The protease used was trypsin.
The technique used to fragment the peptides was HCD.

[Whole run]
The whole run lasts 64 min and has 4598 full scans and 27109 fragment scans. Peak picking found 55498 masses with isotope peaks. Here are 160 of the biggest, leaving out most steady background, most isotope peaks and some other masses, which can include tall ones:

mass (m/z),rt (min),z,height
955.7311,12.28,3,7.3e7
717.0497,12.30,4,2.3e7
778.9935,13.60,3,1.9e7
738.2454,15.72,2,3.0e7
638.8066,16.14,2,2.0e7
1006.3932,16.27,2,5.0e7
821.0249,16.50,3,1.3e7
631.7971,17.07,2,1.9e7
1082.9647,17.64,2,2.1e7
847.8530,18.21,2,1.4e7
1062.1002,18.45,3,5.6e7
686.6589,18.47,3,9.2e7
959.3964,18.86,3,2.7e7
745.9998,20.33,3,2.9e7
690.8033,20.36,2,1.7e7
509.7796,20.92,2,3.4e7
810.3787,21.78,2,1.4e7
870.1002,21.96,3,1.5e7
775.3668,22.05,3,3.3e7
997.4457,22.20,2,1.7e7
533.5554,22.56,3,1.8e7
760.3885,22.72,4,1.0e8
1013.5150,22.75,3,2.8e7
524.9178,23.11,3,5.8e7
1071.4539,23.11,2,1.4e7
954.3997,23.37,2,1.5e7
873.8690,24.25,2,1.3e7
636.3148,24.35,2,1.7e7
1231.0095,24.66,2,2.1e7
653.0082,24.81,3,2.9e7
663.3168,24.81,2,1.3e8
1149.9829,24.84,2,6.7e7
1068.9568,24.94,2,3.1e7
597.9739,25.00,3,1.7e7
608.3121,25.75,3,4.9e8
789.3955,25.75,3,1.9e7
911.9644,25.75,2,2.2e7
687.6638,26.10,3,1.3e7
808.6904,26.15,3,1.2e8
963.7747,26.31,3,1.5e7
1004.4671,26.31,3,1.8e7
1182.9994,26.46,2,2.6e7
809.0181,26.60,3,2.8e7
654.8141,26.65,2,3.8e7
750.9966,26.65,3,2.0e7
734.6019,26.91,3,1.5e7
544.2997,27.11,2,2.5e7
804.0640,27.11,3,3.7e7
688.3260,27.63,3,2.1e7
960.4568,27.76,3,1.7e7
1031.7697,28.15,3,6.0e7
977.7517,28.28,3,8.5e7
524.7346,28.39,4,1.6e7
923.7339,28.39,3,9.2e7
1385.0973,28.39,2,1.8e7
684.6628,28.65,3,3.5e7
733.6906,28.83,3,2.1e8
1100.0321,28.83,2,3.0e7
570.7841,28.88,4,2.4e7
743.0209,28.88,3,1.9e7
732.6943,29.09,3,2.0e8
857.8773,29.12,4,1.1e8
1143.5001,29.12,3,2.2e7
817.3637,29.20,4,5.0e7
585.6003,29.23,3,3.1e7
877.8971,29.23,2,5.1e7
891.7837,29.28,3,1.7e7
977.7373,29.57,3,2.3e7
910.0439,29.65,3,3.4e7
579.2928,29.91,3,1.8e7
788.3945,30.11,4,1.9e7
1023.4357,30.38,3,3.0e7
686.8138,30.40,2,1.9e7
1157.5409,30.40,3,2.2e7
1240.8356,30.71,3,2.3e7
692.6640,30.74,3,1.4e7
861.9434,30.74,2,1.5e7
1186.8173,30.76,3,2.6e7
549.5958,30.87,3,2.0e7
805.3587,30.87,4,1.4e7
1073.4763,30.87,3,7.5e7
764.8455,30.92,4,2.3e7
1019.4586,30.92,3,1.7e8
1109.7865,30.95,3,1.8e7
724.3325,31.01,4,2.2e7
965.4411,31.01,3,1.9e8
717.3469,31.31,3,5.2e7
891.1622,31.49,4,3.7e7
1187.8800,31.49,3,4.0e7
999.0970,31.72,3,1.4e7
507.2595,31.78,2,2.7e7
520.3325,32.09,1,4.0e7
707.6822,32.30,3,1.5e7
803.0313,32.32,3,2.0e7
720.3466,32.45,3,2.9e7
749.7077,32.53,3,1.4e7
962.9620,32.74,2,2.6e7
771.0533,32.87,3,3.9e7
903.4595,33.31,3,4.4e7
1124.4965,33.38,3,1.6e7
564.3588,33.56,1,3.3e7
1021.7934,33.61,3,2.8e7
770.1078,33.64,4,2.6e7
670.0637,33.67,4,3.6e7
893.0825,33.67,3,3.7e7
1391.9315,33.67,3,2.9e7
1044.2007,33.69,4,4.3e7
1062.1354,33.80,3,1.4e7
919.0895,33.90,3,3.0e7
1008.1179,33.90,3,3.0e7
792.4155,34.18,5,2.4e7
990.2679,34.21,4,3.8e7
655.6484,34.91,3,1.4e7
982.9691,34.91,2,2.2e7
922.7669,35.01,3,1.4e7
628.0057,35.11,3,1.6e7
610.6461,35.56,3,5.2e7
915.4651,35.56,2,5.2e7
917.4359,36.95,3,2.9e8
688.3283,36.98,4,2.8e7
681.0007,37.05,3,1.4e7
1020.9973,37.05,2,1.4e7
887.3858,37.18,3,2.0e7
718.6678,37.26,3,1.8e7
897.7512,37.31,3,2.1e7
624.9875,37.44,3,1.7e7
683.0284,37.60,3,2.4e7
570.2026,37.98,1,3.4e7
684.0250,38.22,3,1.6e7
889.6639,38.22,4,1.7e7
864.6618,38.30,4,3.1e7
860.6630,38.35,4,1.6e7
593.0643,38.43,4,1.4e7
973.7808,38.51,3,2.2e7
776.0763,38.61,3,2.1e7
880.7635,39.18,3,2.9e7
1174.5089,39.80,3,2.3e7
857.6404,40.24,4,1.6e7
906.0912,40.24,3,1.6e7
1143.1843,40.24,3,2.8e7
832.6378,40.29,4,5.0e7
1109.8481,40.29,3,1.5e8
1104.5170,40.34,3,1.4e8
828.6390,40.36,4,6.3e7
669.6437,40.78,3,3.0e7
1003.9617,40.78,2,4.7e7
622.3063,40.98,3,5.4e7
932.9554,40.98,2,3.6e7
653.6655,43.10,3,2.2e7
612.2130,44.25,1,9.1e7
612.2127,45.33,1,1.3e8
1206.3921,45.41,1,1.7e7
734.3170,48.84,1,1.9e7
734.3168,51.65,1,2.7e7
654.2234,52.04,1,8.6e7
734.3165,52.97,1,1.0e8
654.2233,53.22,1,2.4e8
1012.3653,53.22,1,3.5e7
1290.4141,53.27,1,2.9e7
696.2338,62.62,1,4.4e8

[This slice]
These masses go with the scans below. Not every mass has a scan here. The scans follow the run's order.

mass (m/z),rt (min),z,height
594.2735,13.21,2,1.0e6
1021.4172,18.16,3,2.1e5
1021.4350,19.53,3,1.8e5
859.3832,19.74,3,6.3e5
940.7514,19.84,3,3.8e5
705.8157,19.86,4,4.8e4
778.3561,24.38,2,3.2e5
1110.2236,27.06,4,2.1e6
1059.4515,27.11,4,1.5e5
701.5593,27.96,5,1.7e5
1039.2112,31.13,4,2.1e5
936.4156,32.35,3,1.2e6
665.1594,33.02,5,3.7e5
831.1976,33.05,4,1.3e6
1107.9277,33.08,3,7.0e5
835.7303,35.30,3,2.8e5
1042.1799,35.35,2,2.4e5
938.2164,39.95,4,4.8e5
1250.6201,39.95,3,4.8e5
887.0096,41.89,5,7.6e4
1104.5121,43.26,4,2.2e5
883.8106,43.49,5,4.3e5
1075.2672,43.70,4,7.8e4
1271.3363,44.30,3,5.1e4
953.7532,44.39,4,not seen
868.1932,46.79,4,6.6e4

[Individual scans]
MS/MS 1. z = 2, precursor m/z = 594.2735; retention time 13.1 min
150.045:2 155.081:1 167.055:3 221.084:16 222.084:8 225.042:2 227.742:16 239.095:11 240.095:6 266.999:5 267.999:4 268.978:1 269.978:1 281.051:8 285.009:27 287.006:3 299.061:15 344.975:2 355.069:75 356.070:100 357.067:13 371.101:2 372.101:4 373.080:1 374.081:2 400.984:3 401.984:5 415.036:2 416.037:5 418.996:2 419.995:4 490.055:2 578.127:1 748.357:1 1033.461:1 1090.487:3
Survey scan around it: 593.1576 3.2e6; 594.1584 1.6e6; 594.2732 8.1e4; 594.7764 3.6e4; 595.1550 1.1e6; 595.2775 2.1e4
Peptide call: PGGGGGGPGSGSTSR
Certainty: 60%
Assigned peaks: 748.357 [y8] | 1033.461 [y13] | 1090.487 [y14] | 155.081 [b2]

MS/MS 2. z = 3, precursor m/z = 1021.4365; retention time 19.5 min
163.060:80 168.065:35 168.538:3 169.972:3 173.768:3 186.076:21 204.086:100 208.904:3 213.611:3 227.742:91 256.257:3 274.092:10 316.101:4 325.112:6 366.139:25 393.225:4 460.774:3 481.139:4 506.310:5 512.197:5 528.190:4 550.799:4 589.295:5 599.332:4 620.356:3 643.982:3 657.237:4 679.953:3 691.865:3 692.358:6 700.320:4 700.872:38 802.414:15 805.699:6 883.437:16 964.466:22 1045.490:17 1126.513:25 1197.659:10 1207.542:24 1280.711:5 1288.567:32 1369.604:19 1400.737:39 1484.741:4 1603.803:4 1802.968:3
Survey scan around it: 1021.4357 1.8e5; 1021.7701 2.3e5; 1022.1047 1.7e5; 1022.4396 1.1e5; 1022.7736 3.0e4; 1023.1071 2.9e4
Peptide call: VGVHINTTQTK, glycosylated (about 1865 Da of glycan, composition uncertain)
Certainty: 90%
Assigned peaks: 692.358 [y6] | 393.225 [b4] | 506.310 [b5] | 620.356 [b6] | 168.065 [ox HexNAc-2H2O] | 186.076 [ox HexNAc-H2O] | 204.086 [ox HexNAc] | 366.139 [ox HexHexNAc] | 528.190 [ox Hex2HexNAc] | 589.295 [Y3^3] | 599.332 [Y0^2] | 700.872 [Y1^2] | 802.414 [Y2^2] | 883.437 [Y3^2] | 964.466 [Y4^2] | 1045.490 [Y5^2] | 1197.659 [Y0] | 1400.737 [Y1] | 1603.803 [Y2]

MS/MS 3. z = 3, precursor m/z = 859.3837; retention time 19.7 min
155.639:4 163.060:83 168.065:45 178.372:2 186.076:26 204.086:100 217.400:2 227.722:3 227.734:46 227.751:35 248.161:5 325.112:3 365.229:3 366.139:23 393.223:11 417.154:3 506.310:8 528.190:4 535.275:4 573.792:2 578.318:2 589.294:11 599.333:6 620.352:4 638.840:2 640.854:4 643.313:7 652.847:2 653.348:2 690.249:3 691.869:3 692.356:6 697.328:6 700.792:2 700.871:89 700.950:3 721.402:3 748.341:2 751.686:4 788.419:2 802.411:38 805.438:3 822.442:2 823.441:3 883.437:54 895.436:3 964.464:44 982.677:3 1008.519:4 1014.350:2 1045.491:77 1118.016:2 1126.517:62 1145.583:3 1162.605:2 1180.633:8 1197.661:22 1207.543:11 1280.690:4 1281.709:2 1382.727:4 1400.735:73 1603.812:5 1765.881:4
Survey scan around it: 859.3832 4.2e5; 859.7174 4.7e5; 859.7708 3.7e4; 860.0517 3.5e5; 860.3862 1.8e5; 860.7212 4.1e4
Peptide call: VGVHIN[Glycan:HexNAc2Hex6]TTQTK
Certainty: 90%
Assigned peaks: 248.161 [y2] | 578.318 [y5] | 692.356 [y6] | 805.438 [y7] | 393.223 [b4] | 506.310 [b5] | 620.352 [b6] | 721.402 [b7] | 822.442 [b8] | 788.419 [y7-NH3] | 365.229 [a4] | 168.065 [ox HexNAc-2H2O] | 186.076 [ox HexNAc-H2O] | 204.086 [ox HexNAc] | 366.139 [ox HexHexNAc] | 528.190 [ox Hex2HexNAc] | 535.275 [Y2^3] | 589.294 [Y3^3] | 599.333 [Y0^2] | 643.313 [Y4^3] | 697.328 [Y5^3] | 700.871 [Y1^2] | 802.411 [Y2^2] | 883.437 [Y3^2] | 964.464 [Y4^2] | 1045.491 [Y5^2] | 1197.661 [Y0] | 1400.735 [Y1] | 1603.812 [Y2] | 1765.881 [Y3]

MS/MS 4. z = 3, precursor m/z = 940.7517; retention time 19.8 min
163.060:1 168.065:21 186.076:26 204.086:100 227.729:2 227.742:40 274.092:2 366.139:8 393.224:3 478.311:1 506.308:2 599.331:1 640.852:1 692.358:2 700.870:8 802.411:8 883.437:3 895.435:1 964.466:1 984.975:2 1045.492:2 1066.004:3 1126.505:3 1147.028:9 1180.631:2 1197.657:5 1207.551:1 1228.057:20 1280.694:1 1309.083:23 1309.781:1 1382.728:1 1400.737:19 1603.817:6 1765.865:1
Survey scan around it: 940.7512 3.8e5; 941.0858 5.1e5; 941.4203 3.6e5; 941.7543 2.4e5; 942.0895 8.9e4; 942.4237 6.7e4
Peptide call: VGVHIN[Glycan:HexNAc4Hex5]TTQTK
Certainty: 90%
Assigned peaks: 692.358 [y6] | 393.224 [b4] | 506.308 [b5] | 478.311 [a5] | 168.065 [ox HexNAc-2H2O] | 186.076 [ox HexNAc-H2O] | 204.086 [ox HexNAc] | 366.139 [ox HexHexNAc] | 599.331 [Y0^2] | 700.870 [Y1^2] | 802.411 [Y2^2] | 883.437 [Y3^2] | 964.466 [Y4^2] | 1045.492 [Y5^2] | 1197.657 [Y0] | 1400.737 [Y1] | 1603.817 [Y2] | 1765.865 [Y3]

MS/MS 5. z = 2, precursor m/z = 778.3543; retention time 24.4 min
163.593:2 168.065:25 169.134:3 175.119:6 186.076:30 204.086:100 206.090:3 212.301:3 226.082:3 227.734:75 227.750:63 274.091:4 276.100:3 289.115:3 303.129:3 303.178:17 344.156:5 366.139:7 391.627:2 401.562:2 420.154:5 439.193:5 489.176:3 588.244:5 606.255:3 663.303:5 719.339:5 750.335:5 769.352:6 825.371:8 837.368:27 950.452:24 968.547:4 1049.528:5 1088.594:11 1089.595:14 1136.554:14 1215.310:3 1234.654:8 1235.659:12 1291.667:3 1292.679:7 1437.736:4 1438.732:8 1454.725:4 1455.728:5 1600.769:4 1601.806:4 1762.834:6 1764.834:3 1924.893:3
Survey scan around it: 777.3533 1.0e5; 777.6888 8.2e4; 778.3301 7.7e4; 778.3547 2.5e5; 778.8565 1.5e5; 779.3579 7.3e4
Peptide call: SGSGMSVISSSSADQR
Certainty: 99%
Assigned peaks: 175.119 [y1] | 303.178 [y2] | 663.303 [y6] | 750.335 [y7] | 837.368 [y8] | 950.452 [y9] | 1049.528 [y10] | 1136.554 [y11] | 289.115 [b4] | 420.154 [b5] | 606.255 [b7] | 719.339 [b8] | 489.176 [b6-H2O] | 588.244 [b7-H2O] | 769.352 [p-H2O^2] | 276.100 [internal SGM]

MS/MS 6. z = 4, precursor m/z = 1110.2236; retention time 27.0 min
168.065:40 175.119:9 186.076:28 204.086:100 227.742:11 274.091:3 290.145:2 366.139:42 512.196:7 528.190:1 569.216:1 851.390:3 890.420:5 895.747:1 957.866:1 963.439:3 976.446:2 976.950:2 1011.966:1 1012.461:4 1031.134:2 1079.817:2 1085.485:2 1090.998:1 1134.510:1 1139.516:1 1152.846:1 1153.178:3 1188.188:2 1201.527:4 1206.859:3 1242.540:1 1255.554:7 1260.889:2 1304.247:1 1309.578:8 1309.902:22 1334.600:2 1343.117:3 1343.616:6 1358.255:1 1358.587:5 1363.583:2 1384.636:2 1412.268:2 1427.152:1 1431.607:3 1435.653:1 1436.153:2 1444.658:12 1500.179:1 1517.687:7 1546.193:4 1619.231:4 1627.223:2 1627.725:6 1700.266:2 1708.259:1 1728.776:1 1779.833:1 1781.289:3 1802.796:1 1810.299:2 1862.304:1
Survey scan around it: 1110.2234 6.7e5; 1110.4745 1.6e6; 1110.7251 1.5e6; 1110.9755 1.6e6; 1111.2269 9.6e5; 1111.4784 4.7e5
Peptide call: IGGYNGTAGDSLSYHQGRPFSTEDR carrying about 1753 Da of N-glycan of unsettled composition
Certainty: 90%
Assigned peaks: 175.119 [y1] | 290.145 [y2] | 851.390 [y7] | 1779.833 [y15] | 890.420 [y15^2] | 976.446 [y17^2] | 1011.966 [y18^2] | 1090.998 [y20^2] | 1139.516 [y21-NH3^2] | 168.065 [ox HexNAc-2H2O] | 186.076 [ox HexNAc-H2O] | 204.086 [ox HexNAc] | 366.139 [ox HexHexNAc] | 512.196 [ox HexHexNAcFuc] | 528.190 [ox Hex2HexNAc] | 895.747 [Y0^3] | 963.439 [Y1^3] | 1031.134 [Y2^3] | 1079.817 [Y2+Fuc^3] | 1343.117 [Y0^2] | 1444.658 [Y1^2] | 1517.687 [Y1+Fuc^2] | 1546.193 [Y2^2] | 1619.231 [Y2+Fuc^2] | 1627.223 [Y3^2] | 1708.259 [Y4^2] | 976.950 [y17^2 isotope] | 1343.616 [Y0^2 isotope] | 1627.725 [Y3^2 isotope]

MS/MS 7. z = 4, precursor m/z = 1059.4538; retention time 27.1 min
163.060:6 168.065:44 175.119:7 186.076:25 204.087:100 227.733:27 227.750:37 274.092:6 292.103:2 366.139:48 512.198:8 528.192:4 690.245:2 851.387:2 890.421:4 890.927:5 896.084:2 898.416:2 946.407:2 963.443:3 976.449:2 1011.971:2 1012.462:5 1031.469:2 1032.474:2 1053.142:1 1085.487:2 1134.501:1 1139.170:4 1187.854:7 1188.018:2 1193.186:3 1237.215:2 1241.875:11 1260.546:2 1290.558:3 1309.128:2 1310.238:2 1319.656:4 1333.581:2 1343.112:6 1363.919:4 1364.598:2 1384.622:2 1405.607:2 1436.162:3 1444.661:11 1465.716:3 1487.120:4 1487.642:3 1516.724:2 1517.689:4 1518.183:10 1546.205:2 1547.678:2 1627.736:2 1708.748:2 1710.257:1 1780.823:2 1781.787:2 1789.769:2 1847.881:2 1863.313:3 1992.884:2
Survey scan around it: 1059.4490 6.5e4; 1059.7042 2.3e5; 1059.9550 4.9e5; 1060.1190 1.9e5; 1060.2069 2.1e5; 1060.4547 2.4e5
Peptide call: IGGYNGTAGDSLSYHQGRPFSTEDR plus an N-glycan near 1550 Da; its composition is open
Certainty: 90%
Assigned peaks: 175.119 [y1] | 851.387 [y7] | 890.421 [y15^2] | 976.449 [y17^2] | 1011.971 [y18^2] | 1031.469 [b20-NH3^2] | 168.065 [ox HexNAc-2H2O] | 186.076 [ox HexNAc-H2O] | 204.087 [ox HexNAc] | 366.139 [ox HexHexNAc] | 512.198 [ox HexHexNAcFuc] | 528.192 [ox Hex2HexNAc] | 963.443 [Y1^3] | 1139.170 [Y4^3] | 1193.186 [Y5^3] | 1343.112 [Y0^2] | 1444.661 [Y1^2] | 1517.689 [Y1+Fuc^2] | 1546.205 [Y2^2] | 890.927 [y15^2 isotope] | 1518.183 [Y1+Fuc^2 isotope]

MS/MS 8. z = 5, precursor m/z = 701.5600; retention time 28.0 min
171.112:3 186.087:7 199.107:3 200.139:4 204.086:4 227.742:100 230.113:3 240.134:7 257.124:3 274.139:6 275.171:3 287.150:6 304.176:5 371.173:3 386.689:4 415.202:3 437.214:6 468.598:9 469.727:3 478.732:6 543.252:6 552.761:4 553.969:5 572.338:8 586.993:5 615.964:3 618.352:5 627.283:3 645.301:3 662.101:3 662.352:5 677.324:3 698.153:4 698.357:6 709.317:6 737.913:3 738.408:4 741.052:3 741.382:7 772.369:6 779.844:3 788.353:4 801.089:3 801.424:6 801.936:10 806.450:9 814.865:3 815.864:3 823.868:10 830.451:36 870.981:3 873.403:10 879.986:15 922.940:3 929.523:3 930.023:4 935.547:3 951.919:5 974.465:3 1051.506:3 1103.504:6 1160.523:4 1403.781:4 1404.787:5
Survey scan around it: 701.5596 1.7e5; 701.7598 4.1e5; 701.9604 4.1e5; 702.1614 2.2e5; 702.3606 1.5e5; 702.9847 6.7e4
Peptide call: FRPENQTTEGQESAAVVGGAAPAAMVKPHPTVQK
Certainty: 99%
Assigned peaks: 275.171 [y2] | 572.338 [y5] | 806.450 [y7] | 618.352 [y11^2] | 1403.781 [y13] | 468.598 [y13^3] | 737.913 [y14^2] | 801.936 [y16^2] | 830.451 [y17^2] | 553.969 [y17^3] | 879.986 [y18^2] | 586.993 [y18^3] | 929.523 [y19^2] | 801.089 [y25^3] | 304.176 [b2] | 772.369 [b6] | 386.689 [b6^2] | 437.214 [b7^2] | 974.465 [b8] | 1103.504 [b9] | 1160.523 [b10] | 709.317 [b12^2] | 788.353 [b14^2] | 823.868 [b15^2] | 873.403 [b16^2] | 922.940 [b17^2] | 870.981 [y18-H2O^2] | 287.150 [b2-NH3] | 257.124 [b4-NH3^2] | 627.283 [b5-NH3] | 478.732 [b8-H2O^2] | 543.252 [b9-H2O^2] | 779.844 [b14-NH3^2] | 814.865 [b15-H2O^2] | 698.153 [p-NH3^5] | 171.112 [internal AV] | 186.087 [internal GQ] | 199.107 [internal PT] | 230.113 [internal QT] | 240.134 [internal AAP] | 371.173 [internal PAAM] | 698.357 [p-NH3^5 isotope] | 801.424 [y25^3 isotope] | 930.023 [y19^2 isotope] | 1404.787 [y13 isotope]

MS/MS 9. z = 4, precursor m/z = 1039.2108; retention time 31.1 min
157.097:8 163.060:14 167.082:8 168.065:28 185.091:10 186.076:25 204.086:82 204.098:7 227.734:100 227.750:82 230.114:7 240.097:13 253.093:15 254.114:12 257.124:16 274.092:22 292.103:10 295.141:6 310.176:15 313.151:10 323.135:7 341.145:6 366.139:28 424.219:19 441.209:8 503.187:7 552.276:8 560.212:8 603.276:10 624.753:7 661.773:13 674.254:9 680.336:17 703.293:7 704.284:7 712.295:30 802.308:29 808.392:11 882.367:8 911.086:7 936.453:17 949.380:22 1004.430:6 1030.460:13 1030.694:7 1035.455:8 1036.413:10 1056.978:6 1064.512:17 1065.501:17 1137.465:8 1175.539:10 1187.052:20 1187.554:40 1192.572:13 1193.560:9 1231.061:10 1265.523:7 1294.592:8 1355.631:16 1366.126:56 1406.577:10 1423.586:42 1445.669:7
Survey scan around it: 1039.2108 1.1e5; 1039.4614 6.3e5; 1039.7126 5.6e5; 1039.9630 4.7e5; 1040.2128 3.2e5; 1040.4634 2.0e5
Peptide call: HDSYGNQFSTQGTPSSSPFPSQQTTMYQQQQQQNYK
Certainty: 99%
Assigned peaks: 310.176 [y2] | 424.219 [y3] | 552.276 [y4] | 680.336 [y5] | 808.392 [y6] | 936.453 [y7] | 1064.512 [y8] | 1192.572 [y9] | 1355.631 [y10] | 1187.052 [y19^2] | 1366.126 [y23^2] | 253.093 [b2] | 503.187 [b4] | 560.212 [b5] | 674.254 [b6] | 802.308 [b7] | 949.380 [b8] | 1036.413 [b9] | 1137.465 [b10] | 1265.523 [b11] | 661.773 [b12^2] | 1423.586 [b13] | 712.295 [b13^2] | 204.098 [y3-NH3^2] | 1175.539 [y9-NH3] | 624.753 [b11-NH3^2] | 703.293 [b13-H2O^2] | 882.367 [b17-H2O^2] | 1004.430 [b19-H2O^2] | 157.097 [internal PS-CO] | 167.082 [internal PS-H2O] | 185.091 [internal PS] | 230.114 [internal TQ] | 257.124 [internal QQ] | 295.141 [internal PSQ-H2O] | 313.151 [internal PSQ] | 441.209 [internal PSQQ] | 603.276 [internal PSSSPF] | 1187.554 [y19^2 isotope]

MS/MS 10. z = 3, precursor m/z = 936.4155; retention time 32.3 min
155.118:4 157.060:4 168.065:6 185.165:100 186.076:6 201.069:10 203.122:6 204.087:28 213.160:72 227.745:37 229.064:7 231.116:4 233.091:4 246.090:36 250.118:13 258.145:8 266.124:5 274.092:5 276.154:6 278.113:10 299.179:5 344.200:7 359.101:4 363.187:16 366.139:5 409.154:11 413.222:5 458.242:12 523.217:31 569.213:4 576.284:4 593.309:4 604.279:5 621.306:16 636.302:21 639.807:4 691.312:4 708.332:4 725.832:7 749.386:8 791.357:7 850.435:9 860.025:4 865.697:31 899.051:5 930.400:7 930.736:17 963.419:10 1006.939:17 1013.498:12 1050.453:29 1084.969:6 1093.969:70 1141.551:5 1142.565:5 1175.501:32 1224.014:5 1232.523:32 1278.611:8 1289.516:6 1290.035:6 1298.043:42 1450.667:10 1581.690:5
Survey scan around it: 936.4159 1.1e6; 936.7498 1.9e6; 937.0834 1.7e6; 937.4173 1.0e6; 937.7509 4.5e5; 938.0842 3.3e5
Peptide call: LVMNYSSSSQEMGDHQYTIIC[Carbamidomethyl]SEK
Certainty: 99%
Assigned peaks: 276.154 [y2] | 363.187 [y3] | 523.217 [y4] | 636.302 [y5] | 749.386 [y6] | 850.435 [y7] | 1013.498 [y8] | 1141.551 [y9] | 1278.611 [y10] | 639.807 [y10^2] | 1450.667 [y12] | 725.832 [y12^2] | 1581.690 [y13] | 791.357 [y13^2] | 963.419 [y16^2] | 1006.939 [y17^2] | 1050.453 [y18^2] | 1093.969 [y19^2] | 1175.501 [y20^2] | 1232.523 [y21^2] | 1298.043 [y22^2] | 865.697 [y22^3] | 213.160 [b2] | 344.200 [b3] | 458.242 [b4] | 621.306 [b5] | 708.332 [b6] | 258.145 [y2-H2O] | 1084.969 [y19-H2O^2] | 1224.014 [y21-NH3^2] | 604.279 [b5-NH3] | 691.312 [b6-NH3] | 185.165 [a2] | 593.309 [a5] | 930.736 [p-NH3^3] | 203.122 [internal VM-CO] | 231.116 [internal VM] | 246.090 [internal MN] | 250.118 [internal NY-CO] | 266.124 [internal HQ] | 278.113 [internal NY] | 409.154 [internal MNY]

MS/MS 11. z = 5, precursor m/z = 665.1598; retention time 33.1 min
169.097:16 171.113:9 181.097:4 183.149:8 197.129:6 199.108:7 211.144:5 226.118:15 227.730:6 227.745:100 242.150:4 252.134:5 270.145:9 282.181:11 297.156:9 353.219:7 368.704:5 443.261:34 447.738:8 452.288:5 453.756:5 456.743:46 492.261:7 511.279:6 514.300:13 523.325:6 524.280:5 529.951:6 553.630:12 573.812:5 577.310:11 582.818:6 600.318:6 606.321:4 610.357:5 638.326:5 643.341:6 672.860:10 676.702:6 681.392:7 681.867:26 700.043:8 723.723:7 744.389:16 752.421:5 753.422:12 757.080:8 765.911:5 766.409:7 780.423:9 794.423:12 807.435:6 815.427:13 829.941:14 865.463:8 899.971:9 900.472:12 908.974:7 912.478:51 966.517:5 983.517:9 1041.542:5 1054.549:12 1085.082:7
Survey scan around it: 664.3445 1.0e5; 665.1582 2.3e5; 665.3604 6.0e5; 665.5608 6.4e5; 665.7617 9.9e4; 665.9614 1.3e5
Peptide call: VPATSKPSPTPTPTPAGAASPLAAVAAPATEAPQAK
Certainty: 99%
Assigned peaks: 443.261 [y4] | 514.300 [y5] | 643.341 [y6] | 744.389 [y7] | 815.427 [y8] | 912.478 [y9] | 456.743 [y9^2] | 983.517 [y10] | 492.261 [y10^2] | 1054.549 [y11] | 577.310 [y12^2] | 753.422 [y16^2] | 197.129 [b2] | 681.392 [b7] | 966.517 [b10] | 582.818 [b12^2] | 681.867 [b14^2] | 765.911 [b16^2] | 794.423 [b17^2] | 829.941 [b18^2] | 908.974 [b20^2] | 1085.082 [b24^2] | 447.738 [y9-H2O^2] | 573.812 [b12-H2O^2] | 672.860 [b14-H2O^2] | 899.971 [b20-H2O^2] | 169.097 [internal PA] | 171.113 [internal AV] | 181.097 [internal PT-H2O] | 183.149 [internal PL-CO] | 199.108 [internal PT] | 211.144 [internal PL] | 226.118 [internal PQ] | 242.150 [internal AAV] | 252.134 [internal PAT-H2O] | 270.145 [internal PAT] | 282.181 [internal PLA] | 297.156 [internal APQ] | 353.219 [internal PLAA] | 452.288 [internal PLAAV] | 523.325 [internal PLAAVA] | 766.409 [b16^2 isotope] | 900.472 [b20-H2O^2 isotope]

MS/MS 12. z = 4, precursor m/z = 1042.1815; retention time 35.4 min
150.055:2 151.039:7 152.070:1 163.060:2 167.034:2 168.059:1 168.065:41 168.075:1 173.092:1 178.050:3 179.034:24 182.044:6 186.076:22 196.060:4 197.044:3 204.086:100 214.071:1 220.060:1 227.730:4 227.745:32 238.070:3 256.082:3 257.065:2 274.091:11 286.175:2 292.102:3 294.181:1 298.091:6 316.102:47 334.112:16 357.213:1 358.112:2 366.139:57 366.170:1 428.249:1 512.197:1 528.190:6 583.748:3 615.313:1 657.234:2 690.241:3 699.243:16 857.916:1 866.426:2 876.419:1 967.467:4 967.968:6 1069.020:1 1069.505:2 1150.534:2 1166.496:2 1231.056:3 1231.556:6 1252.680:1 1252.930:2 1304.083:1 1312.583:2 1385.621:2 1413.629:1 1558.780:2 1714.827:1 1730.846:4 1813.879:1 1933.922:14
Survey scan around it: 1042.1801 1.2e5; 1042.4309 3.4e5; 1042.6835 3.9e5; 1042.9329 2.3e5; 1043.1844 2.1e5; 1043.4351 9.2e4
Peptide call: unassigned

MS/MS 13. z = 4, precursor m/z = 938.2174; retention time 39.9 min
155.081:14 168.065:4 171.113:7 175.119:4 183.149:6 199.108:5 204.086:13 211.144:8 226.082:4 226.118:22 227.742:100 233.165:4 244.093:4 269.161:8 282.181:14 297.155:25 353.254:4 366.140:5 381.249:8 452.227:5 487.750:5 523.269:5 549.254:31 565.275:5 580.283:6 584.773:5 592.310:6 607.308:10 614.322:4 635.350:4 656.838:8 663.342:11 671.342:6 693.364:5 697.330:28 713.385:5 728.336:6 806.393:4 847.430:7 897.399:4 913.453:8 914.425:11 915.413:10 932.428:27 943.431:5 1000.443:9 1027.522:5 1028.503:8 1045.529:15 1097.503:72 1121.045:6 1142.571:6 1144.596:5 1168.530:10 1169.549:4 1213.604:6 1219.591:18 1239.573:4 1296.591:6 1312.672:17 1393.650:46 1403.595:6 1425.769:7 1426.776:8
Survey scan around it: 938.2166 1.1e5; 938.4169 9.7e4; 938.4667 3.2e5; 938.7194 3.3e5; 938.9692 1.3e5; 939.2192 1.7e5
Peptide call: ENSGSSSIGIPIAVPTPSPPTAGPAAPGAAPGSQYGTMTR
Certainty: 90%
Assigned peaks: 175.119 [y1] | 565.275 [y5] | 728.336 [y6] | 943.431 [y8] | 1000.443 [y9] | 1097.503 [y10] | 549.254 [y10^2] | 1168.530 [y11] | 584.773 [y11^2] | 1239.573 [y12] | 1296.591 [y13] | 1393.650 [y14] | 697.330 [y14^2] | 1028.503 [y22^2] | 1219.591 [y26^2] | 244.093 [b2] | 932.428 [b10] | 1142.571 [b12] | 1213.604 [b13] | 1312.672 [b14] | 226.082 [b2-H2O] | 914.425 [b10-H2O] | 155.081 [internal GP] | 171.113 [internal IG] | 183.149 [internal IP-CO] | 199.108 [internal PT] | 211.144 [internal IP] | 226.118 [internal AGP] | 282.181 [internal PIA] | 297.155 [internal AGPA] | 381.249 [internal IGIP]

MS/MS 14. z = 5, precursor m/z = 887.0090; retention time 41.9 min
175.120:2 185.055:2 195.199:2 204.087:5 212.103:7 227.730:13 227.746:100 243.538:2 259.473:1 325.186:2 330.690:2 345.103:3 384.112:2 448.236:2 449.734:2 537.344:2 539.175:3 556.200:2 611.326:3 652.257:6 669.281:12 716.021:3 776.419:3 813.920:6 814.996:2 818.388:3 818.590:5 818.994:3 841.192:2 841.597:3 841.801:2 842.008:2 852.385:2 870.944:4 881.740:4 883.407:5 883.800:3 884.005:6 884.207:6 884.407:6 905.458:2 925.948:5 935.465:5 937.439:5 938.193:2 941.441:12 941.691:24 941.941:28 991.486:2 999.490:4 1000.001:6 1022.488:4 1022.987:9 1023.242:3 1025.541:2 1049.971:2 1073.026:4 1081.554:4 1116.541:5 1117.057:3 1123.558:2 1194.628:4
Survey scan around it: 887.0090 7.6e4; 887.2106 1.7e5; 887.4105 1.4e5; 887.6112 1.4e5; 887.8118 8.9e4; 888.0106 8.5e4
Peptide call: DDNPNLPPFQRPEAEAM[Oxidation]C[Carbamidomethyl]TSFQENPTSFLGHYLHEVAR
Certainty: 90%
Assigned peaks: 175.120 [y1] | 611.326 [y5] | 1081.554 [y9] | 1194.628 [y10] | 813.920 [y14^2] | 870.944 [y15^2] | 935.465 [y16^2] | 999.490 [y17^2] | 1073.026 [y18^2] | 1116.541 [y19^2] | 345.103 [b3] | 556.200 [b5] | 669.281 [b6] | 539.175 [b5-NH3] | 652.257 [b6-NH3] | 852.385 [b15-NH3^2] | 883.407 [p-H2O^5]

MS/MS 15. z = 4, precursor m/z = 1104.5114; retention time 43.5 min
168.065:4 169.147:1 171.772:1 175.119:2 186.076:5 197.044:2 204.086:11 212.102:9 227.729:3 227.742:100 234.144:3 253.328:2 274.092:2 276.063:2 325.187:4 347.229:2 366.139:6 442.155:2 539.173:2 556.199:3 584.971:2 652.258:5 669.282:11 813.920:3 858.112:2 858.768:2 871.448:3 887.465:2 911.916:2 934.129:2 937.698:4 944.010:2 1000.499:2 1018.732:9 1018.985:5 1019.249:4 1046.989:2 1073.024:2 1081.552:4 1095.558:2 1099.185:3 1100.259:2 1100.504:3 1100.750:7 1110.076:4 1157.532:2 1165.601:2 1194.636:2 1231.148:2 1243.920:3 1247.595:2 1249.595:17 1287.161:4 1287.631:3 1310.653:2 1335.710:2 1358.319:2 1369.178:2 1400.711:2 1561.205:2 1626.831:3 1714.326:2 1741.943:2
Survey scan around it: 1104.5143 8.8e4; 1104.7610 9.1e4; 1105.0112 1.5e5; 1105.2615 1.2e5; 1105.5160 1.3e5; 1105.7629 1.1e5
Compared with scan 14, the neutral mass is about 15.99 Da lighter. The peaks in common include that scan's b5, b6, y1, y9, y10, y14^2 and y18^2.
Peptide call: DDNPNLPPFQRPEAEAMC[Carbamidomethyl]TSFQENPTSFLGHYLHEVAR
Certainty: 90%
Assigned peaks: 175.119 [y1] | 887.465 [y7] | 1081.552 [y9] | 1194.636 [y10] | 1626.831 [y14] | 813.920 [y14^2] | 1073.024 [y18^2] | 1561.205 [y27^2] | 1249.595 [y32^3] | 1046.989 [y36^4] | 442.155 [b4] | 556.199 [b5] | 669.282 [b6] | 539.173 [b5-NH3] | 652.258 [b6-NH3] | 1100.259 [p-NH3^4] | 1100.504 [p-NH3^4 isotope] | 1100.750 [p-NH3^4 2nd isotope]

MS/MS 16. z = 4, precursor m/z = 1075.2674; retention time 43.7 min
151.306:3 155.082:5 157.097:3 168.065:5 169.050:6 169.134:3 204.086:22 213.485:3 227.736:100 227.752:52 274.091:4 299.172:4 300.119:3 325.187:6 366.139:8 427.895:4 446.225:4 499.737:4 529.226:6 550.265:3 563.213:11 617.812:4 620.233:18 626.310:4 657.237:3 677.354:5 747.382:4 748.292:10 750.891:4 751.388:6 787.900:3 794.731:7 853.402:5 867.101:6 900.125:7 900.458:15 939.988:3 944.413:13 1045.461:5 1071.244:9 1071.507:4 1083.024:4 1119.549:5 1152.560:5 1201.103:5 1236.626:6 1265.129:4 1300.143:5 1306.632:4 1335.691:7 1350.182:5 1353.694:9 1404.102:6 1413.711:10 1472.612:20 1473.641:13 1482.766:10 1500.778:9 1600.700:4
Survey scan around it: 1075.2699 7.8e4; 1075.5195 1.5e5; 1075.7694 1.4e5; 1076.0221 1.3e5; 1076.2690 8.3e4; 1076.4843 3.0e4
Peptide call: EPLELTTAHYVVFPSGSLEETVQAVQPDSQTPVQGPGC[Carbamidomethyl]TE
Certainty: 90%
Assigned peaks: 563.213 [y5] | 620.233 [y6] | 748.292 [y7] | 944.413 [y9] | 1045.461 [y10] | 1472.612 [y14] | 1600.700 [y15] | 1353.694 [b12] | 677.354 [b12^2] | 1500.778 [b13] | 750.891 [b13^2] | 1300.143 [b24^2] | 1413.711 [b26^2] | 1236.626 [b11-H2O] | 1335.691 [b12-H2O] | 1482.766 [b13-H2O] | 299.172 [internal VQA] | 300.119 [internal PDS] | 325.187 [internal VQP] | 529.226 [internal PDSQT] | 751.388 [b13^2 isotope]

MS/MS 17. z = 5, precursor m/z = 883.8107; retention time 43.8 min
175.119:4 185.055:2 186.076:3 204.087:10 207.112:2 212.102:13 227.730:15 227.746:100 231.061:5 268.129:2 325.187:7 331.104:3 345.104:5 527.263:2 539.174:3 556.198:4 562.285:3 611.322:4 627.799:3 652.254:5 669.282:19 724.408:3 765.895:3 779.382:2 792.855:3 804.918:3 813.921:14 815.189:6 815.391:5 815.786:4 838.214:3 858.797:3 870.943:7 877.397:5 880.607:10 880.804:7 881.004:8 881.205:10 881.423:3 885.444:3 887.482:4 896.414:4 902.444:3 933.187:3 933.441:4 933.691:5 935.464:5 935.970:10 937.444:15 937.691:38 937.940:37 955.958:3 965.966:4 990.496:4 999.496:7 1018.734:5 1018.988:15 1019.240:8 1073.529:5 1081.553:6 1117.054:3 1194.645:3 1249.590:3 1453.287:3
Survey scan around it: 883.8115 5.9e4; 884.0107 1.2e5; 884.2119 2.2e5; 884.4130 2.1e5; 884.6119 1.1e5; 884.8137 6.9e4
The same neutral mass as scan 15, in a different charge state and at about the same time. Shared peaks include scan 15's b5, b6, y1, y9, y10, y14^2 and y32^3.
Peptide call: DDNPNLPPFQRPEAEAMC[Carbamidomethyl]TSFQENPTSFLGHYLHEVAR
Certainty: 90%
Assigned peaks: 175.119 [y1] | 611.322 [y5] | 724.408 [y6] | 1081.553 [y9] | 1194.645 [y10] | 813.921 [y14^2] | 870.943 [y15^2] | 935.464 [y16^2] | 999.496 [y17^2] | 1249.590 [y32^3] | 231.061 [b2] | 345.104 [b3] | 556.198 [b5] | 669.282 [b6] | 896.414 [b16^2] | 804.918 [y14-H2O^2] | 990.496 [y17-H2O^2] | 539.174 [b5-NH3] | 652.254 [b6-NH3] | 325.187 [internal PNL] | 935.970 [y16^2 isotope]

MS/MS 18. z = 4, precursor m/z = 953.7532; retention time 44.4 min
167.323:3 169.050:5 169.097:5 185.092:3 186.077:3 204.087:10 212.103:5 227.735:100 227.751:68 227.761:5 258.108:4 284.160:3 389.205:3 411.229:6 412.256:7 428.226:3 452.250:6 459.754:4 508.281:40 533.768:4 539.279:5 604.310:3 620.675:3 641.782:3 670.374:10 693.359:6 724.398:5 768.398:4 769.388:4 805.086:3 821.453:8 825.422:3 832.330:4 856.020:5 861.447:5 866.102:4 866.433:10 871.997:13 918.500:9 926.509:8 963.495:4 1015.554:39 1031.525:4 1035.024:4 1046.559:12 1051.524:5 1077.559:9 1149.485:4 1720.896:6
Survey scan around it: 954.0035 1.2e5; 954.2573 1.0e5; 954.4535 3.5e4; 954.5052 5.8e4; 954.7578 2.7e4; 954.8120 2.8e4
Peptide call: TSSLPAIPNPFPELAGGAPGSPPSVAPSSLPPPPSQPPAK
Certainty: 60%
Assigned peaks: 412.256 [y4] | 724.398 [y7] | 821.453 [y8] | 411.229 [y8^2] | 918.500 [y9] | 459.754 [y9^2] | 1015.554 [y10] | 508.281 [y10^2] | 1046.559 [y22^2] | 389.205 [b4] | 670.374 [b7] | 1720.896 [b18] | 258.108 [b3-H2O] | 539.279 [b6-H2O] | 284.160 [internal PSV] | 452.250 [internal PPSVA] | 604.310 [internal PPPPSQ]

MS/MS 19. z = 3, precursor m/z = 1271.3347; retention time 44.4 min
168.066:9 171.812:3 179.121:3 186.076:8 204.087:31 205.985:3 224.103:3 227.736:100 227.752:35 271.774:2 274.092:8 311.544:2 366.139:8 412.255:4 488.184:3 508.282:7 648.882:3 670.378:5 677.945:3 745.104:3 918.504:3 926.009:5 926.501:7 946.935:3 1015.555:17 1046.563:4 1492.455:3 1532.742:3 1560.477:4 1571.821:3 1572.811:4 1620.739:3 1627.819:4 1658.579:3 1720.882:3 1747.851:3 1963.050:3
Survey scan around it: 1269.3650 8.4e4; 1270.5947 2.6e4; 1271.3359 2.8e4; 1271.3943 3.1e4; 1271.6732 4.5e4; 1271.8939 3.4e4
Peptide call: TSSLPAIPNPFPELAGGAPGSPPSVAPSSLPPPPSQPPAK
Certainty: 60%
Assigned peaks: 412.255 [y4] | 918.504 [y9] | 1015.555 [y10] | 508.282 [y10^2] | 926.009 [y19^2] | 1046.563 [y22^2] | 1571.821 [y33^2] | 670.378 [b7] | 1720.882 [b18]

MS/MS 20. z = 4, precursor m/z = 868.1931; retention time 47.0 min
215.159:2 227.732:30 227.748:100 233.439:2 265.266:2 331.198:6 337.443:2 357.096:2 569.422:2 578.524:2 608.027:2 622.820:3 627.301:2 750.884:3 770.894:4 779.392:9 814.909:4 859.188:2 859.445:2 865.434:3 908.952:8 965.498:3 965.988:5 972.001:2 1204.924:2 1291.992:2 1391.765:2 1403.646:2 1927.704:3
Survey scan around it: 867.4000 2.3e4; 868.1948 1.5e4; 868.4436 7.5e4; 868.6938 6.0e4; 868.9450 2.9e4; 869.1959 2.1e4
Peptide call: LFGFGASIFSQASNLISTAGQQGPHPQTGPAAPSK
Certainty: 60%
Assigned peaks: 331.198 [y3] | 622.820 [y13^2] | 750.884 [y15^2] | 779.392 [y16^2] | 814.909 [y17^2] | 865.434 [y18^2] | 908.952 [y19^2] | 965.498 [y20^2]

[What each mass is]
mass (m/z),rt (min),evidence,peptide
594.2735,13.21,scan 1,PGGGGGGPGSGSTSR (uncertain)
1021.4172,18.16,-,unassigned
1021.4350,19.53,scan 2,VGVHINTTQTK carrying about 1865 Da of N-glycan of unsettled composition
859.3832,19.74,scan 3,VGVHIN[Glycan:HexNAc2Hex6]TTQTK
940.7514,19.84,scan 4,VGVHIN[Glycan:HexNAc4Hex5]TTQTK
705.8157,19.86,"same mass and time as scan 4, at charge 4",VGVHIN[Glycan:HexNAc4Hex5]TTQTK
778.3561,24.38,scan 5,SGSGMSVISSSSADQR
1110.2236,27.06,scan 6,IGGYNGTAGDSLSYHQGRPFSTEDR carrying about 1753 Da of N-glycan of unsettled composition
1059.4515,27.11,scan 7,"IGGYNGTAGDSLSYHQGRPFSTEDR with an N-glycan of about 1550 Da, composition not settled"
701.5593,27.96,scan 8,FRPENQTTEGQESAAVVGGAAPAAMVKPHPTVQK
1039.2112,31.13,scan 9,HDSYGNQFSTQGTPSSSPFPSQQTTMYQQQQQQNYK
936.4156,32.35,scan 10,LVMNYSSSSQEMGDHQYTIIC[Carbamidomethyl]SEK
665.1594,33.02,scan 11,VPATSKPSPTPTPTPAGAASPLAAVAAPATEAPQAK
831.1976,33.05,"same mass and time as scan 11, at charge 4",VPATSKPSPTPTPTPAGAASPLAAVAAPATEAPQAK
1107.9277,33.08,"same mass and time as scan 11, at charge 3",VPATSKPSPTPTPTPAGAASPLAAVAAPATEAPQAK
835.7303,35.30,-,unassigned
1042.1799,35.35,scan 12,unassigned
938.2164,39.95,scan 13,ENSGSSSIGIPIAVPTPSPPTAGPAAPGAAPGSQYGTMTR
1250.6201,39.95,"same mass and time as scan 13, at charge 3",ENSGSSSIGIPIAVPTPSPPTAGPAAPGAAPGSQYGTMTR
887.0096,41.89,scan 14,DDNPNLPPFQRPEAEAM[Oxidation]C[Carbamidomethyl]TSFQENPTSFLGHYLHEVAR
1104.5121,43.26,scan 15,DDNPNLPPFQRPEAEAMC[Carbamidomethyl]TSFQENPTSFLGHYLHEVAR
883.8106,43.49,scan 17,DDNPNLPPFQRPEAEAMC[Carbamidomethyl]TSFQENPTSFLGHYLHEVAR
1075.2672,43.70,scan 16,EPLELTTAHYVVFPSGSLEETVQAVQPDSQTPVQGPGC[Carbamidomethyl]TE
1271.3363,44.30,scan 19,TSSLPAIPNPFPELAGGAPGSPPSVAPSSLPPPPSQPPAK (uncertain)
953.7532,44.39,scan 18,TSSLPAIPNPFPELAGGAPGSPPSVAPSSLPPPPSQPPAK (uncertain)
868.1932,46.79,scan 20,LFGFGASIFSQASNLISTAGQQGPHPQTGPAAPSK (uncertain)